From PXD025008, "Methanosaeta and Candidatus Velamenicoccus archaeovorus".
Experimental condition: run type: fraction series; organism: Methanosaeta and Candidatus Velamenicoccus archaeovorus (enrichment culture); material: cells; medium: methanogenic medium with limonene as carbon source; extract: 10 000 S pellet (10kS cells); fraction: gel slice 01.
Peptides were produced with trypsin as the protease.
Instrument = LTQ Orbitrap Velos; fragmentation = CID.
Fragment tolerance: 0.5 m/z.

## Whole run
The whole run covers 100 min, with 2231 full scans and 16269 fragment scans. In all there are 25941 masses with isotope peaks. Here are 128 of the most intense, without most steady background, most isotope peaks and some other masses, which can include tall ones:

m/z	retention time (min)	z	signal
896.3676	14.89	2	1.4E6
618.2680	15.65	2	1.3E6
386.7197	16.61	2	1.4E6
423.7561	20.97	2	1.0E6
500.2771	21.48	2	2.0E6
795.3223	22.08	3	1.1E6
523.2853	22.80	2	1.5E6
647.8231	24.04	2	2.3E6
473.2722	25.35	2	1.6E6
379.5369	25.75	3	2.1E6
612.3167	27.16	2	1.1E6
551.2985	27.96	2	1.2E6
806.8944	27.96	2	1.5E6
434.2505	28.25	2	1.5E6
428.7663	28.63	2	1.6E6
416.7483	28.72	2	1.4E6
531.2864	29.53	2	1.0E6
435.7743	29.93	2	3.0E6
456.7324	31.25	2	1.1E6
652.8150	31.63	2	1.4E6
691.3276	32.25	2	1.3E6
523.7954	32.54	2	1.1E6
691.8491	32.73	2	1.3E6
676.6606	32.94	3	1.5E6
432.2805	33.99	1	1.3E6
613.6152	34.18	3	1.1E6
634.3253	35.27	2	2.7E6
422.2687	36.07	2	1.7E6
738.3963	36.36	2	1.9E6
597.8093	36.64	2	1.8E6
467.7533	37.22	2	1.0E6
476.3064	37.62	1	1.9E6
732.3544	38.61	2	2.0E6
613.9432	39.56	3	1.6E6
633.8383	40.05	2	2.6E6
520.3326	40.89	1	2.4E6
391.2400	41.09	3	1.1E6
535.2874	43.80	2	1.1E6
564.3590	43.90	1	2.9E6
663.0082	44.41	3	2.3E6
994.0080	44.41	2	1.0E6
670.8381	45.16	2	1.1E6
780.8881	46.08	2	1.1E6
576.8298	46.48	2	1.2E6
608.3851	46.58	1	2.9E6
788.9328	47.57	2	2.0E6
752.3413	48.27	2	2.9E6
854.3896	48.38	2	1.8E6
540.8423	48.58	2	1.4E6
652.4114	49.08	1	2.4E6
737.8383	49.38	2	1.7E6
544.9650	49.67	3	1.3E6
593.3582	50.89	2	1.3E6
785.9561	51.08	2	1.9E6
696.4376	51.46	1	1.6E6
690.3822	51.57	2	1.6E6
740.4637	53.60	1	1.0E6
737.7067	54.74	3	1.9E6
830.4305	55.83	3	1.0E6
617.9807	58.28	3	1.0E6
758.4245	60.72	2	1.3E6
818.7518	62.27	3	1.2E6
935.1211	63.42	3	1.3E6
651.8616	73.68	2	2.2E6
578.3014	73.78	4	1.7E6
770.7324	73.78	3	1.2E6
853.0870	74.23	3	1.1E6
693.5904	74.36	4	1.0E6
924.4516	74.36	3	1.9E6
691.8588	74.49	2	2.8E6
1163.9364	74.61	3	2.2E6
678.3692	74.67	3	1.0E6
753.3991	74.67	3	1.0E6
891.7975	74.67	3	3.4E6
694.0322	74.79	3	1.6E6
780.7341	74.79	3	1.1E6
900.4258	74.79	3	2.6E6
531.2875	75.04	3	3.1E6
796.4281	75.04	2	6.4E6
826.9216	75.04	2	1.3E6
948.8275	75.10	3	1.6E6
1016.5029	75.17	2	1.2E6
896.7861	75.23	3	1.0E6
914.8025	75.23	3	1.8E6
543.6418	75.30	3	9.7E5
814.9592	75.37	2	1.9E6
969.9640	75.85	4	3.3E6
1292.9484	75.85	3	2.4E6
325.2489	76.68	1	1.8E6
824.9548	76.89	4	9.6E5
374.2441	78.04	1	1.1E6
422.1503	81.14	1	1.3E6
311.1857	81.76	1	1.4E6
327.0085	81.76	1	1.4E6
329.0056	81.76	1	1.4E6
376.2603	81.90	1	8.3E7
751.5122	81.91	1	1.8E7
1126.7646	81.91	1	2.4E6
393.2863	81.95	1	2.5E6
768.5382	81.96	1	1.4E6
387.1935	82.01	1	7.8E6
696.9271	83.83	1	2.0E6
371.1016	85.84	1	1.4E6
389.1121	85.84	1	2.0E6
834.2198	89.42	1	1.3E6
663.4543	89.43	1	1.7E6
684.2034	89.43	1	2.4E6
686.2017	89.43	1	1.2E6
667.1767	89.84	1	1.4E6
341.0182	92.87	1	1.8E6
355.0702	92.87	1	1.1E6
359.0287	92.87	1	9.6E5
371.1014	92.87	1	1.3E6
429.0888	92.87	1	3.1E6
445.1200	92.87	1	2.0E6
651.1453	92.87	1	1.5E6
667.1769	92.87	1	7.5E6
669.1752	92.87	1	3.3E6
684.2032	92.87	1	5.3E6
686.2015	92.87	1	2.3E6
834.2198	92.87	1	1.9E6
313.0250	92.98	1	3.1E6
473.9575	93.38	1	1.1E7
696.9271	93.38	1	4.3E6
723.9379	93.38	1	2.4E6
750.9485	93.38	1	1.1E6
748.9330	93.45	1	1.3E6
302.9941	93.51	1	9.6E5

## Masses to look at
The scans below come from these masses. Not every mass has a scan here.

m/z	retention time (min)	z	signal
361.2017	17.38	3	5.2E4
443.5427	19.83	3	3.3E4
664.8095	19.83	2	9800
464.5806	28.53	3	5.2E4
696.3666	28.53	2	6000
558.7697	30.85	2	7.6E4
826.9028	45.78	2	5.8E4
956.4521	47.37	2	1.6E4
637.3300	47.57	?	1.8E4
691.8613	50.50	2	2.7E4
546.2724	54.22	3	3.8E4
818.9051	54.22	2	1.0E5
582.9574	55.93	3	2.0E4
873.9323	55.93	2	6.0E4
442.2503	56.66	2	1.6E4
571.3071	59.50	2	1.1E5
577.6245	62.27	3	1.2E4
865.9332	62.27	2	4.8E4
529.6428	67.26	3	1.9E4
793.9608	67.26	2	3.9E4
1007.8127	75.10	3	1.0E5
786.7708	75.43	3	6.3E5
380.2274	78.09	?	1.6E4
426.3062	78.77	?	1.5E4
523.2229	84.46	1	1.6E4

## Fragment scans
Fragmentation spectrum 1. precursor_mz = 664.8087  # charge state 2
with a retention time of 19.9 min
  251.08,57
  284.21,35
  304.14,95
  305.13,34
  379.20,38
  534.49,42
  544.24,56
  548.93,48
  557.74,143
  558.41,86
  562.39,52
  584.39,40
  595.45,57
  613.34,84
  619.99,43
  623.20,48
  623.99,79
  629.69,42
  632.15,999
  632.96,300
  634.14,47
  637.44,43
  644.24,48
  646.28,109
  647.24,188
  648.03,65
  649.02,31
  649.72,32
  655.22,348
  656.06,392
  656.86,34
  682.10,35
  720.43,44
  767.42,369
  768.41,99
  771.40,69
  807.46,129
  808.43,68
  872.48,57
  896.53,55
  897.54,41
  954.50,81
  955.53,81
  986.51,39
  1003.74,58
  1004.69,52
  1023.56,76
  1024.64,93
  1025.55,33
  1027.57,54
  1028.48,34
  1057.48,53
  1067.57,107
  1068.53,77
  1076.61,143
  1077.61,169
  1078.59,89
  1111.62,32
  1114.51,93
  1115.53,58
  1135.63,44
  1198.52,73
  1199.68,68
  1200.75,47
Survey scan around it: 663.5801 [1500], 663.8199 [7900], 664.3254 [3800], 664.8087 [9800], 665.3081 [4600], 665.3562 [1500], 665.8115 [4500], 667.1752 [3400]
Ions assigned: 613.34 y5 | 767.42 y7 +PG | 896.53 y8 +E | 1027.57 y9 +M | 1114.51 y10 +S | 557.74 y10^2 | 562.39 b5 | 1111.62 b10 | 595.45 y5-H2O | 284.21 b3-H2O | 544.24 b5-H2O | 954.50 a9 | 656.06 precursor-H2O^2 | 768.41 y7+i | 1028.48 y9+i | 1115.53 y10+i
Peptide: TLSMEPGHEEAK
Posterior probability: 99%

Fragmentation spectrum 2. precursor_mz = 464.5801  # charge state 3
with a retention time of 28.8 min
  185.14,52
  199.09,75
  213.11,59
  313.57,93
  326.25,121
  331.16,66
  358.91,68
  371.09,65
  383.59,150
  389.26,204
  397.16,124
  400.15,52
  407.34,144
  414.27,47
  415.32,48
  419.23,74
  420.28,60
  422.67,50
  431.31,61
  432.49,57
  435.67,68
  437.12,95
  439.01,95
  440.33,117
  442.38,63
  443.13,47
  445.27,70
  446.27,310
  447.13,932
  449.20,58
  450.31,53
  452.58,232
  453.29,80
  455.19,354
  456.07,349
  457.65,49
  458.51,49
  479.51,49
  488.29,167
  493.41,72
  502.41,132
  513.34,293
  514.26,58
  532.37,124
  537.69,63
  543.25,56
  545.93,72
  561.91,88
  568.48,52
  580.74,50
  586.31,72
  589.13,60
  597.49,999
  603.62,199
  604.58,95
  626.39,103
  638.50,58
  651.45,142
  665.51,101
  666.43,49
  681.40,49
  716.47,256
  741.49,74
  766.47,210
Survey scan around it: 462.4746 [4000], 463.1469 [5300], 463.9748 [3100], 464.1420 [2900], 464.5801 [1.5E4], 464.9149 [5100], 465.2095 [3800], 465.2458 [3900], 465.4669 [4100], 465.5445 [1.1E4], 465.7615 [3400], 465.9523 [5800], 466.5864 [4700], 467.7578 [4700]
Ions assigned: 389.26 y3 +NQK | 488.29 y4 +V | 651.45 y5 +Y | 326.25 y5^2 | 766.47 y6 +D | 383.59 y6^2 | 440.33 y7^2 +I | 414.27 b3 +RQE | 513.34 b4 +V | 626.39 b5 +I | 741.49 b6 +D | 502.41 b8^2 +YV | 397.16 b3-NH3 | 514.26 b4+i
Peptide: RQEVIDYVNQK
Posterior probability: 99%

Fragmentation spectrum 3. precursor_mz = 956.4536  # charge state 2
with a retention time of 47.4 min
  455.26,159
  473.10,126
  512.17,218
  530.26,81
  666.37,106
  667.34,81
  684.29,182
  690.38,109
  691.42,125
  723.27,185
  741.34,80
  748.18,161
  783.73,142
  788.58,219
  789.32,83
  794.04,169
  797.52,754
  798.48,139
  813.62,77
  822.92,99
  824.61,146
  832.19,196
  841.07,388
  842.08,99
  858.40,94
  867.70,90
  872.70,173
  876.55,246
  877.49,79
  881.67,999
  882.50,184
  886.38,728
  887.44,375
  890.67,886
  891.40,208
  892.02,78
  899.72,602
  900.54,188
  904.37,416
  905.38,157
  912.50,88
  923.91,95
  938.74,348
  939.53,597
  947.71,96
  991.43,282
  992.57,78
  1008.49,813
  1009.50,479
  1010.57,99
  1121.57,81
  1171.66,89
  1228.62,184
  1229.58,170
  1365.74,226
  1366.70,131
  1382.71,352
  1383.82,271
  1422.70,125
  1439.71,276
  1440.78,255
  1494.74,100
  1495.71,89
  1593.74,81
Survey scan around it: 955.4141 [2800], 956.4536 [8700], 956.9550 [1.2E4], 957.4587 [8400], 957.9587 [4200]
Ions assigned: no assignments
Peptide: no peptide assigned

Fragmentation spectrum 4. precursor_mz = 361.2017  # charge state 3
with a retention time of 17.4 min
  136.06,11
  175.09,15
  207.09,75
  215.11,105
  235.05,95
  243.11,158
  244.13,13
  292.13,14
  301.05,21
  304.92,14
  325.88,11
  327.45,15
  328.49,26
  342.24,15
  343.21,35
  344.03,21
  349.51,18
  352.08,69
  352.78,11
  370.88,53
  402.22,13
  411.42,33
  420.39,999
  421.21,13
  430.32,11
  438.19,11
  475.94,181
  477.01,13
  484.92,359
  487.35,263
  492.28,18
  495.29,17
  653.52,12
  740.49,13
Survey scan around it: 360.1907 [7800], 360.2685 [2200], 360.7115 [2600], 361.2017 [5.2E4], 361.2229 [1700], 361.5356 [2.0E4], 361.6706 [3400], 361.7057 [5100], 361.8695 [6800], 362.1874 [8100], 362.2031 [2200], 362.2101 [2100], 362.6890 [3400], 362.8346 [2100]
Ions assigned: 370.88 y6^2 | 420.39 y7^2 +V | 484.92 y8^2 +E | 243.11 b2 +IE | 475.94 y8-H2O^2 | 215.11 a2 or b4^2
Peptide: IEVSTNYKK
Posterior probability: 99%

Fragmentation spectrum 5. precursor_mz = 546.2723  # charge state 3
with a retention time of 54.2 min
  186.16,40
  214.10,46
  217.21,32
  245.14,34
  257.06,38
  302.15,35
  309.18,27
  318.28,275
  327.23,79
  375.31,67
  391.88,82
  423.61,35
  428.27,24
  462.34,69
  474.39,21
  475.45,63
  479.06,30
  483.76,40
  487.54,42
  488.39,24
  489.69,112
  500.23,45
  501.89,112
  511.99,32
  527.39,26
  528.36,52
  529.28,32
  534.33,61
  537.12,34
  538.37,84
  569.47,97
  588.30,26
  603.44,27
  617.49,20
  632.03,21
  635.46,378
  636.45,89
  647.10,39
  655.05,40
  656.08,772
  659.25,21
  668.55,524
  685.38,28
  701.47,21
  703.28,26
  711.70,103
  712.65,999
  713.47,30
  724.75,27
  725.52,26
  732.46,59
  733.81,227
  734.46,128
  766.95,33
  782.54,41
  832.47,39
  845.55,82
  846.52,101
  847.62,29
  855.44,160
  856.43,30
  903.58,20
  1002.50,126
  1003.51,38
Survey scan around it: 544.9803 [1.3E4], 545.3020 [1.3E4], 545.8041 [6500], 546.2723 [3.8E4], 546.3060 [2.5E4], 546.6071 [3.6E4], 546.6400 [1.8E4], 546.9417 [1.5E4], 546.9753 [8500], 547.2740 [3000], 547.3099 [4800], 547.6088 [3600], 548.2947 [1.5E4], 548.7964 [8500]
Ions assigned: 375.31 y3 +TVR | 538.37 y4 +Y | 635.46 y5 +P | 318.28 y5^2 | 782.54 y6 +F | 391.88 y6^2 | 569.47 y9^2 +PEE | 668.55 y11^2 +PT | 733.81 y12^2 +M | 302.15 b3 +AVM | 500.23 b5 +PT | 855.44 b8 +PEE | 428.27 b8^2 | 1002.50 b9 +F | 501.89 b9^2 | 617.49 y5-H2O | 636.45 y5+i | 856.43 b8+i | 1003.51 b9+i
Peptide: AVMPTPEEFPYTVR
Posterior probability: 99%

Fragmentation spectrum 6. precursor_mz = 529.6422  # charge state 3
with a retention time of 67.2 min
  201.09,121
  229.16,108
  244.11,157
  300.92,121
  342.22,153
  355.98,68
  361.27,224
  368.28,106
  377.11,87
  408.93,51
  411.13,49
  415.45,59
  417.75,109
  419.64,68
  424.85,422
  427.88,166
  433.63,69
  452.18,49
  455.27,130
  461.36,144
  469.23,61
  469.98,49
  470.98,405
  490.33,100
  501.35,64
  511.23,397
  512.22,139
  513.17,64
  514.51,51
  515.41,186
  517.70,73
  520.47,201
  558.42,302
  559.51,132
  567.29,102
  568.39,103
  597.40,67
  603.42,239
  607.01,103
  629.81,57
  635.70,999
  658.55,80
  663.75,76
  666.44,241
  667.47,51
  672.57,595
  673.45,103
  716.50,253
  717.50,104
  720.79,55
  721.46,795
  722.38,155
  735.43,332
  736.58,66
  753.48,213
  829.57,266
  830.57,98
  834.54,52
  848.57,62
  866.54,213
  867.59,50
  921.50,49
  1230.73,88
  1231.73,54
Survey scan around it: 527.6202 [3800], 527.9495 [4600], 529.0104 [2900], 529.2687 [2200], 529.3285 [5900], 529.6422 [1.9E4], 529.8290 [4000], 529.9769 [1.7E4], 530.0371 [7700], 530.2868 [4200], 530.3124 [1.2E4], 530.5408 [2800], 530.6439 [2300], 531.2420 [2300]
Ions assigned: 244.11 y2 +PK | 470.98 y4 +NI | 558.42 y5 +S | 721.46 y6 +Y | 361.27 y6^2 | 834.54 y7 +I | 417.75 y7^2 | 921.50 y8 +S | 461.36 y8^2 | 511.23 y9^2 +V | 567.29 b6 | 666.44 b7 +V | 753.48 b8 +S | 377.11 b8^2 | 866.54 b9 +I | 515.41 b10^2 +Y | 1230.73 b12 +SN | 672.57 b13^2 +I | 408.93 y7-H2O^2 | 735.43 b8-H2O | 368.28 b8-H2O^2 | 848.57 b9-H2O | 424.85 b9-H2O^2 | 607.01 b12-H2O^2 | 559.51 y5+i | 667.47 b7+i | 722.38 y6+i | 736.58 b8-H2O+i | 867.59 b9+i | 1231.73 b12+i
Peptide: LPSGLVVSIYSNIPK
Posterior probability: 99%

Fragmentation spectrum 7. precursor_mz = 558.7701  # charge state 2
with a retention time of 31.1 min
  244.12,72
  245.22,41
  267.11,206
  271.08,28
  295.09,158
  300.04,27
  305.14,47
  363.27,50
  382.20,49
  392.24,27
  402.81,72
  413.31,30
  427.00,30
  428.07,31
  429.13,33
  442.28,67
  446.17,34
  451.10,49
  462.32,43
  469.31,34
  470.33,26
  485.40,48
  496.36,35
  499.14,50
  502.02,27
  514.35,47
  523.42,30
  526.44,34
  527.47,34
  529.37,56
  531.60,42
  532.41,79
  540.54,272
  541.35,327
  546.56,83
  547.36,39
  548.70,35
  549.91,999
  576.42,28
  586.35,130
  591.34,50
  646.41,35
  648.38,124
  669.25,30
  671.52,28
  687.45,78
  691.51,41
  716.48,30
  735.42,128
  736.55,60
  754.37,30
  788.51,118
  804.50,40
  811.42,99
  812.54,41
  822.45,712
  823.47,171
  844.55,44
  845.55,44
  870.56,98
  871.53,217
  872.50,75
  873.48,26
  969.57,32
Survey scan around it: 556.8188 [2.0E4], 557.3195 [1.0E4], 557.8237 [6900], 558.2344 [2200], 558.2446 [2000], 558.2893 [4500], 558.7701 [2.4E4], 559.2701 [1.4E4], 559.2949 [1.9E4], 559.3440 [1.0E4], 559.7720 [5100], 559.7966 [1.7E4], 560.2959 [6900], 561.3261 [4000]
Ions assigned: 363.27 y3 +TSR | 462.32 y4 +V | 591.34 y5 +E | 648.38 y6 +G | 735.42 y7 +S | 822.45 y8 +S | 969.57 y9 +F | 295.09 b2 +FF | 382.20 b3 +S | 469.31 b4 +S | 754.37 b7 +GEV | 804.50 y8-H2O | 267.11 a2 | 549.91 precursor-H2O^2 | 736.55 y7+i | 823.47 y8+i
Peptide: FFSSGEVTSR
Posterior probability: 99%

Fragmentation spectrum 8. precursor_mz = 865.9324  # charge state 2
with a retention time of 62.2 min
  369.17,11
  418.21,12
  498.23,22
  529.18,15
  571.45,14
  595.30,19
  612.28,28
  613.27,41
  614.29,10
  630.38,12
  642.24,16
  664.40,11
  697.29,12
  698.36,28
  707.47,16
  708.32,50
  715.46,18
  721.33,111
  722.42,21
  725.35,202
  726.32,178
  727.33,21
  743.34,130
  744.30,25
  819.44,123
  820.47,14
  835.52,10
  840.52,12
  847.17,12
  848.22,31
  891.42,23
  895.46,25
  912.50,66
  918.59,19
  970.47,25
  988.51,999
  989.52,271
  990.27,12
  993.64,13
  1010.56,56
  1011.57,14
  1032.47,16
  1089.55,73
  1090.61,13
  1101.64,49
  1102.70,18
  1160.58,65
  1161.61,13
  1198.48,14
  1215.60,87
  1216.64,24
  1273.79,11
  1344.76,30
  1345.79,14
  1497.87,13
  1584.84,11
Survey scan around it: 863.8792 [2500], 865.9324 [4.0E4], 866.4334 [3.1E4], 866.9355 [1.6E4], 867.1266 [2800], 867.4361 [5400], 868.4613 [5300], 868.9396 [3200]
Ions assigned: 418.21 y4 | 721.33 y7 +GMD | 891.42 y9 +GI | 988.51 y10 +P | 1101.64 y11 +I | 1215.60 y12 +N | 1344.76 y13 +E | 743.34 b7 | 1010.56 b10 +PGI | 970.47 y10-H2O | 498.23 b5-H2O | 612.28 b6-H2O | 613.27 b6-NH3 | 725.35 b7-H2O | 614.29 b6-NH3+i | 722.42 y7+i | 744.30 b7+i | 989.52 y10+i | 1011.57 b10+i | 1102.70 y11+i | 1216.64 y12+i | 1345.79 y13+i
Peptide: EGSLENIPGIGMDLASK
Posterior probability: 99%

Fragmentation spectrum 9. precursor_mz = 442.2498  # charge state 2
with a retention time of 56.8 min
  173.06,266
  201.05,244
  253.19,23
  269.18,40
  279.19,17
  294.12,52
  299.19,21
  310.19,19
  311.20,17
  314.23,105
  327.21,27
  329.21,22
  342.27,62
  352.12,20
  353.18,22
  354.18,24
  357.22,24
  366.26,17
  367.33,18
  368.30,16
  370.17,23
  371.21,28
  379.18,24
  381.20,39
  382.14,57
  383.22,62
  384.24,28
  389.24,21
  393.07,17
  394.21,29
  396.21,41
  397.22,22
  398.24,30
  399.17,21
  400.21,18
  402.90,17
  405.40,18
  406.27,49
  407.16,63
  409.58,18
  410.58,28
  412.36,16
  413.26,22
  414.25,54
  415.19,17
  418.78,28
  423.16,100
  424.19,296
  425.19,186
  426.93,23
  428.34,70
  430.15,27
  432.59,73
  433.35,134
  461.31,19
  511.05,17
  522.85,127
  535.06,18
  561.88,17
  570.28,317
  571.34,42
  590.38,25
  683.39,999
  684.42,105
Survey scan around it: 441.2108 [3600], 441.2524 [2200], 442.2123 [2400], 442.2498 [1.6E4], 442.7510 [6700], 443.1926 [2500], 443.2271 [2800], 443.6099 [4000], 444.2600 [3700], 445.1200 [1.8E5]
Ions assigned: 294.12 y2 +FK | 423.16 y3 +E | 570.28 y4 +F | 683.39 y5 +I | 201.05 b2 +SL | 314.23 b3 +I | 590.38 b5 +FE | 173.06 a2 | 433.35 precursor-H2O^2 | 571.34 y4+i | 684.42 y5+i
Peptide: SLIFEFK
Posterior probability: 98%

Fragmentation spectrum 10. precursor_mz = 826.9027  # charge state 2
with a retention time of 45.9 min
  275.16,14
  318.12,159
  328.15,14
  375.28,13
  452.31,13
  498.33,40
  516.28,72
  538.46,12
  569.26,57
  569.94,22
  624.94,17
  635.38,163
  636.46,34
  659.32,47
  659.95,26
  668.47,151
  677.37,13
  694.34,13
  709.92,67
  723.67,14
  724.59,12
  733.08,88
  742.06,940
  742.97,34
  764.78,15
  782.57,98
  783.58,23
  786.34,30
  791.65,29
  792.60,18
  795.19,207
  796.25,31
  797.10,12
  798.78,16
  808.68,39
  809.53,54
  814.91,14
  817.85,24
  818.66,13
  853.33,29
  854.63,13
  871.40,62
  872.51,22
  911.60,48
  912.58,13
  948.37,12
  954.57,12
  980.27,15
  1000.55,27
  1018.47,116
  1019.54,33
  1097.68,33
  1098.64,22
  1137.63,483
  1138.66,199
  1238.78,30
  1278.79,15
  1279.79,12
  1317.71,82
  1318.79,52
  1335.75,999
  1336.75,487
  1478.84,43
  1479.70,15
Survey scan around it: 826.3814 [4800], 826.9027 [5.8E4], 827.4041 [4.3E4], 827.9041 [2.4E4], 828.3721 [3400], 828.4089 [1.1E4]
Relative to scan 5, this peptide measures about 16.00 Da heavier. The peaks in common include scan 5's y3, y5, y6, y9^2 and y11^2. Moved by the same mass, divided by the ion's charge: scan 5's b3 to 318.12, b5 to 516.28, b8 to 871.40, b9 to 1018.47, y12^2 to 742.06.
Ions assigned: 375.28 y3 +TVR | 635.38 y5 +PY | 782.57 y6 +F | 911.60 y7 +E | 1137.63 y9 +PE | 569.26 y9^2 | 1238.78 y10 +T | 1335.75 y11 +P | 668.47 y11^2 | 742.06 y12^2 +M(+15.99) | 791.65 y13^2 +V | 318.12 b3 +AVM(+15.99) | 516.28 b5 +PT | 871.40 b8 +PEE | 1018.47 b9 +F | 1478.84 b13 | 1317.71 y11-H2O | 659.32 y11-H2O^2 | 733.08 y12-H2O^2 | 498.33 b5-H2O | 853.33 b8-H2O | 1000.55 b9-H2O | 1097.68 b10-H2O | 817.85 precursor-H2O^2 | 636.46 y5+i | 783.58 y6+i | 872.51 b8+i | 912.58 y7+i | 1019.54 b9+i | 1098.64 b10-H2O+i | 1138.66 y9+i | 1336.75 y11+i | 1479.70 b13+i
Peptide: AVM(+15.99)PTPEEFPYTVR
Posterior probability: 99%

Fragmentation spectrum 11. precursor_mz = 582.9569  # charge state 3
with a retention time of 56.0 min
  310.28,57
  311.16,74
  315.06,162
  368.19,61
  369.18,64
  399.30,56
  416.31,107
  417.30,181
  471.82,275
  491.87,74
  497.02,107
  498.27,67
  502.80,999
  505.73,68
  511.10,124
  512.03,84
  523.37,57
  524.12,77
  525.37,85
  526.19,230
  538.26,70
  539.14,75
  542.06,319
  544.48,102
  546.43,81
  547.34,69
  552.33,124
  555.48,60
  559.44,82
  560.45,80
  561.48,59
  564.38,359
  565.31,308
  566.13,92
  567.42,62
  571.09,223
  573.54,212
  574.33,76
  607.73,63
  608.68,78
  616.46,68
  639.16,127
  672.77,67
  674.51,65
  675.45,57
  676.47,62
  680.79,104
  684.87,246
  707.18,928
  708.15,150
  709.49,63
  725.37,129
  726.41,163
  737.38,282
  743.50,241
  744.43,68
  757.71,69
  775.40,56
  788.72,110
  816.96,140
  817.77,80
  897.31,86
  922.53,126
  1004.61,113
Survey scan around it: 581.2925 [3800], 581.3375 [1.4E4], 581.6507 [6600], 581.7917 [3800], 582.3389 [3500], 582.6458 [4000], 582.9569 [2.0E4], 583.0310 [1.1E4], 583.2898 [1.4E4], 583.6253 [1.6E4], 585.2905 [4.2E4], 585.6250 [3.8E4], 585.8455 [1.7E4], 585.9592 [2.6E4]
Against scan 8, the neutral mass is about 16.00 Da heavier. Shared peaks include that scan's b7. Moved by the same mass: scan 8's y7 to 737.38, y10 to 1004.61.
Ions assigned: 737.38 y7 | 1004.61 y10 +PGI | 502.80 y10^2 | 559.44 y11^2 +I | 616.46 y12^2 +N | 680.79 y13^2 +E | 743.50 b7 | 897.31 b9 +PG | 498.27 b5-H2O | 725.37 b7-H2O | 726.41 b7-NH3 | 497.02 b10-H2O^2 | 525.37 b11-H2O^2 | 744.43 b7+i
Peptide: EGSLENIPGIGM(+15.99)DLASK
Posterior probability: 90%

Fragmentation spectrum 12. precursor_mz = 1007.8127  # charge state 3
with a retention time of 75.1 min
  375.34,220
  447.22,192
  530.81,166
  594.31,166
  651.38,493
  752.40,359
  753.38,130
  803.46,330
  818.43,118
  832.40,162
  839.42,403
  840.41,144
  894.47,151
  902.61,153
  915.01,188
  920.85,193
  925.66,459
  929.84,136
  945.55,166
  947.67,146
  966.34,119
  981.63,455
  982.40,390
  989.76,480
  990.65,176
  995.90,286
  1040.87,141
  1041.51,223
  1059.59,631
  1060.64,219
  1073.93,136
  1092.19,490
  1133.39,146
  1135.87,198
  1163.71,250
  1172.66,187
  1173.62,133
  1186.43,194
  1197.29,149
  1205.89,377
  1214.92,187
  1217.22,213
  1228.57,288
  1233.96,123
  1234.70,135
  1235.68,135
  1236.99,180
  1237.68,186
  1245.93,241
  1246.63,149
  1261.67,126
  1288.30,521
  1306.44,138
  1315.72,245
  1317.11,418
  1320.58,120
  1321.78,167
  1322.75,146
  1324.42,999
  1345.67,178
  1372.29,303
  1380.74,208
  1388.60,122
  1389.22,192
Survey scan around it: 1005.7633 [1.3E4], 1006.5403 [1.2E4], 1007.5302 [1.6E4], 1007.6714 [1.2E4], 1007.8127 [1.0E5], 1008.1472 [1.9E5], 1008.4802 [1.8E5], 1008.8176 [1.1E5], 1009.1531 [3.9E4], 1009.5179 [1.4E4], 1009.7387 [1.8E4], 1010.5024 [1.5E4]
Ions assigned: no assignments
Peptide: unidentified

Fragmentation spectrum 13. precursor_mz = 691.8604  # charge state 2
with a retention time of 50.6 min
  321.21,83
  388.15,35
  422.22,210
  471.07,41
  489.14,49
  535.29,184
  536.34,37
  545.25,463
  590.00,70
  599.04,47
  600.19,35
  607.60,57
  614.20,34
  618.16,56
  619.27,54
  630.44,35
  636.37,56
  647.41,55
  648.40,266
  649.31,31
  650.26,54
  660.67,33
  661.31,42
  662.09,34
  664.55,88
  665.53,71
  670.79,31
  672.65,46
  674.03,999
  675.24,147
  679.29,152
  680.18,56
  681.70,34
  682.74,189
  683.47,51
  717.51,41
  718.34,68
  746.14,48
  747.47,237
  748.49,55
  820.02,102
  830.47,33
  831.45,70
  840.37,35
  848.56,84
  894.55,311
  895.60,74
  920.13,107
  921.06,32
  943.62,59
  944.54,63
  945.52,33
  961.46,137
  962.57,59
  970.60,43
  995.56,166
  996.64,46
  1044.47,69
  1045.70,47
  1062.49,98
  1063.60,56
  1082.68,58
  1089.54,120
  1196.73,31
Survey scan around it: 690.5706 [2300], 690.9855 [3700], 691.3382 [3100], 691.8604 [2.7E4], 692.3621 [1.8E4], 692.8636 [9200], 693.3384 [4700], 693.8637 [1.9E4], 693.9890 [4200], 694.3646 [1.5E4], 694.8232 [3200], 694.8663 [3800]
Ions assigned: 321.21 y3 +SSK | 422.22 y4 +T | 535.29 y5 +L | 648.40 y6 +L | 747.47 y7 +V | 894.55 y8 +F | 995.56 y9 +T | 1082.68 y10 +S | 1196.73 y11 +N | 388.15 b4 | 489.14 b5 +T | 636.37 b6 +F | 848.56 b8 +VL | 961.46 b9 +L | 1062.49 b10 +T | 630.44 y6-H2O | 618.16 b6-H2O | 718.34 b7-NH3 | 830.47 b8-H2O | 831.45 b8-NH3 | 944.54 b9-NH3 | 1044.47 b10-H2O | 682.74 precursor-H2O^2 | 536.34 y5+i | 649.31 y6+i | 748.49 y7+i | 895.60 y8+i | 945.52 b9-NH3+i | 962.57 b9+i | 996.64 y9+i | 1063.60 b10+i
Peptide: ADNSTFVLLTSSK
Posterior probability: 99%

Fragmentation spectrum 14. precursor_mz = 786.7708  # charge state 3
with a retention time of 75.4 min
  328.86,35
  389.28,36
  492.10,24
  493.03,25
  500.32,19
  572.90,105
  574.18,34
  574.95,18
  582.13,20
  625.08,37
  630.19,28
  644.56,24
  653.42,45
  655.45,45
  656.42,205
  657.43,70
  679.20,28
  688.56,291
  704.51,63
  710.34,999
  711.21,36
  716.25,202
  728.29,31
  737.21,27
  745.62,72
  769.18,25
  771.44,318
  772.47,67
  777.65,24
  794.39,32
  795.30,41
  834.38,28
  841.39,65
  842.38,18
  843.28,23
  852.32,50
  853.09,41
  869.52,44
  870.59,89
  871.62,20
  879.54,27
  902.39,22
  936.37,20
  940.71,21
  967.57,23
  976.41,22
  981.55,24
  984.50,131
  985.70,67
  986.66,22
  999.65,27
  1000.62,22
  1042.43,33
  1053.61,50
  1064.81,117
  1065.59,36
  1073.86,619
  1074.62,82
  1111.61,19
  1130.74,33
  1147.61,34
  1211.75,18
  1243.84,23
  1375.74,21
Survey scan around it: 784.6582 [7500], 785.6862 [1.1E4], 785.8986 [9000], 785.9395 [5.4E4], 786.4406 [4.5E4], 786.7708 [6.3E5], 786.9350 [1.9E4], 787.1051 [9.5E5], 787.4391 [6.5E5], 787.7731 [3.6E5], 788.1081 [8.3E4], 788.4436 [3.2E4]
Ions assigned: 389.28 y3 +LEK | 656.42 y6 +PGL | 771.44 y7 +D | 870.59 y8 +V | 984.50 y9 +N | 1147.61 y10 +Y | 625.08 y11^2 +T | 653.42 y12^2 +G | 710.34 y13^2 +L | 1073.86 y20^2 | 655.45 b6 | 869.52 b8 +DV | 940.71 b9 +A | 1053.61 b10 +L | 1211.75 b12 +GT | 1064.81 y20-H2O^2 | 657.43 y6+i | 772.47 y7+i | 871.62 y8+i
Peptide: LVPVFVDVALGTYNVDPGLLEK
Posterior probability: 99%

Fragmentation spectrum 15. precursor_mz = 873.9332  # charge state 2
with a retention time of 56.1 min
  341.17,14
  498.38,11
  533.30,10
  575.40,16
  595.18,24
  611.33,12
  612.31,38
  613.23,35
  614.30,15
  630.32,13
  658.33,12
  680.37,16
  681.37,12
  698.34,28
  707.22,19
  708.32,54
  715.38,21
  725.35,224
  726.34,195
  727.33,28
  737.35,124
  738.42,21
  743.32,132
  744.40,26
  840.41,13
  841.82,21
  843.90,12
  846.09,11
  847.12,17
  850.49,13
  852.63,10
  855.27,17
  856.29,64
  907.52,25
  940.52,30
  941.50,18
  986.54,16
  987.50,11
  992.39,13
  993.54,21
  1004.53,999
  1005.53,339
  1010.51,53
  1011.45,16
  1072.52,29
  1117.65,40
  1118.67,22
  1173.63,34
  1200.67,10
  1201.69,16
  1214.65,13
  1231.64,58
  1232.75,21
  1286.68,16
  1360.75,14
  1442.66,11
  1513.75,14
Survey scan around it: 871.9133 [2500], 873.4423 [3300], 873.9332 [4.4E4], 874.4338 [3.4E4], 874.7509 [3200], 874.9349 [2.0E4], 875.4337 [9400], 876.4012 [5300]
Same neutral mass as scan 11, at another charge and at about the same time. Shared peaks include that scan's b7, y7 and y10.
Ions assigned: 533.30 y5 | 680.37 y6 +M(+15.99) | 737.35 y7 +G | 907.52 y9 +GI | 1004.53 y10 +P | 1117.65 y11 +I | 1231.64 y12 +N | 743.32 b7 | 840.41 b8 +P | 1010.51 b10 +GI | 1442.66 b14 | 1513.75 b15 +A | 612.31 b6-H2O | 725.35 b7-H2O | 993.54 b10-NH3 | 715.38 a7 | 738.42 y7+i | 744.40 b7+i | 1005.53 y10+i | 1011.45 b10+i | 1118.67 y11+i | 1232.75 y12+i
Peptide: EGSLENIPGIGM(+15.99)DLASK
Posterior probability: 99%

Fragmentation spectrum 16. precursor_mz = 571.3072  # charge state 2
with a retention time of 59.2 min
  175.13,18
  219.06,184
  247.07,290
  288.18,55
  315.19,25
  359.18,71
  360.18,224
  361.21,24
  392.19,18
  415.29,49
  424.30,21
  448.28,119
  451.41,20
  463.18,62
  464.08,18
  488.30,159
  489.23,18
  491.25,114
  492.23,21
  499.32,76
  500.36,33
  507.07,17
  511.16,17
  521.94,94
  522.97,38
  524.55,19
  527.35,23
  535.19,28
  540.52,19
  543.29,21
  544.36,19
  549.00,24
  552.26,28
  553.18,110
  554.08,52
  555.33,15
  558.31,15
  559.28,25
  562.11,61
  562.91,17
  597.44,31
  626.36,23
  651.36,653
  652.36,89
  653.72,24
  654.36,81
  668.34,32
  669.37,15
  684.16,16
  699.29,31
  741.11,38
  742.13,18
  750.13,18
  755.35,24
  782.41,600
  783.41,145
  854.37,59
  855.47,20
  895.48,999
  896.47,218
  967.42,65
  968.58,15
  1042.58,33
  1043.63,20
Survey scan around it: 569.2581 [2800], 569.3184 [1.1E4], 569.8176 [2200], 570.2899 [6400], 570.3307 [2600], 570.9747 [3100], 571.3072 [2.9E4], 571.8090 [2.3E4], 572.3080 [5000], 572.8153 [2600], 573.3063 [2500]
Ions assigned: 175.13 y1 +R | 288.18 y2 +L | 359.18 y3 +A | 488.30 y4 +E | 651.36 y5 +Y | 782.41 y6 +M | 895.48 y7 +L | 448.28 y7^2 | 1042.58 y8 +F | 521.94 y8^2 | 247.07 b2 +VF | 360.18 b3 +L | 491.25 b4 +M | 654.36 b5 +Y | 854.37 b7 +EA | 967.42 b8 +L | 219.06 a2 | 626.36 a5 | 755.35 a6 | 361.21 b3+i | 489.23 y4+i | 492.23 b4+i | 652.36 y5+i | 855.47 b7+i | 896.47 y7+i | 968.58 b8+i | 1043.63 y8+i
Peptide: VFLMYEALR
Posterior probability: 99%

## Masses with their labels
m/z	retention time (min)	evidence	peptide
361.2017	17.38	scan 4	IEVSTNYKK
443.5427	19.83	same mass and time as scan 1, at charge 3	TLSMEPGHEEAK
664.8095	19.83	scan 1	TLSMEPGHEEAK
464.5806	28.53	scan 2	RQEVIDYVNQK
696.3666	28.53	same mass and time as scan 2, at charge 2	RQEVIDYVNQK
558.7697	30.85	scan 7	FFSSGEVTSR
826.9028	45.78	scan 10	AVM(+15.99)PTPEEFPYTVR
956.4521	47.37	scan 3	unassigned
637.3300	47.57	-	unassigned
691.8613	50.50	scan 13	ADNSTFVLLTSSK
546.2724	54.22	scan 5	AVMPTPEEFPYTVR
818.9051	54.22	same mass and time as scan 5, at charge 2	AVMPTPEEFPYTVR
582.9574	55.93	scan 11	EGSLENIPGIGM(+15.99)DLASK
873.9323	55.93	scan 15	EGSLENIPGIGM(+15.99)DLASK
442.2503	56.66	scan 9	SLIFEFK
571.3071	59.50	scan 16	VFLMYEALR
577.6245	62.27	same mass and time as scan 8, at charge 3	EGSLENIPGIGMDLASK
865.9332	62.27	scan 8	EGSLENIPGIGMDLASK
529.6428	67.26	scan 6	LPSGLVVSIYSNIPK
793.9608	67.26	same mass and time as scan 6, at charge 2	LPSGLVVSIYSNIPK
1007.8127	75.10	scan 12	unassigned
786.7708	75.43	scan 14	LVPVFVDVALGTYNVDPGLLEK
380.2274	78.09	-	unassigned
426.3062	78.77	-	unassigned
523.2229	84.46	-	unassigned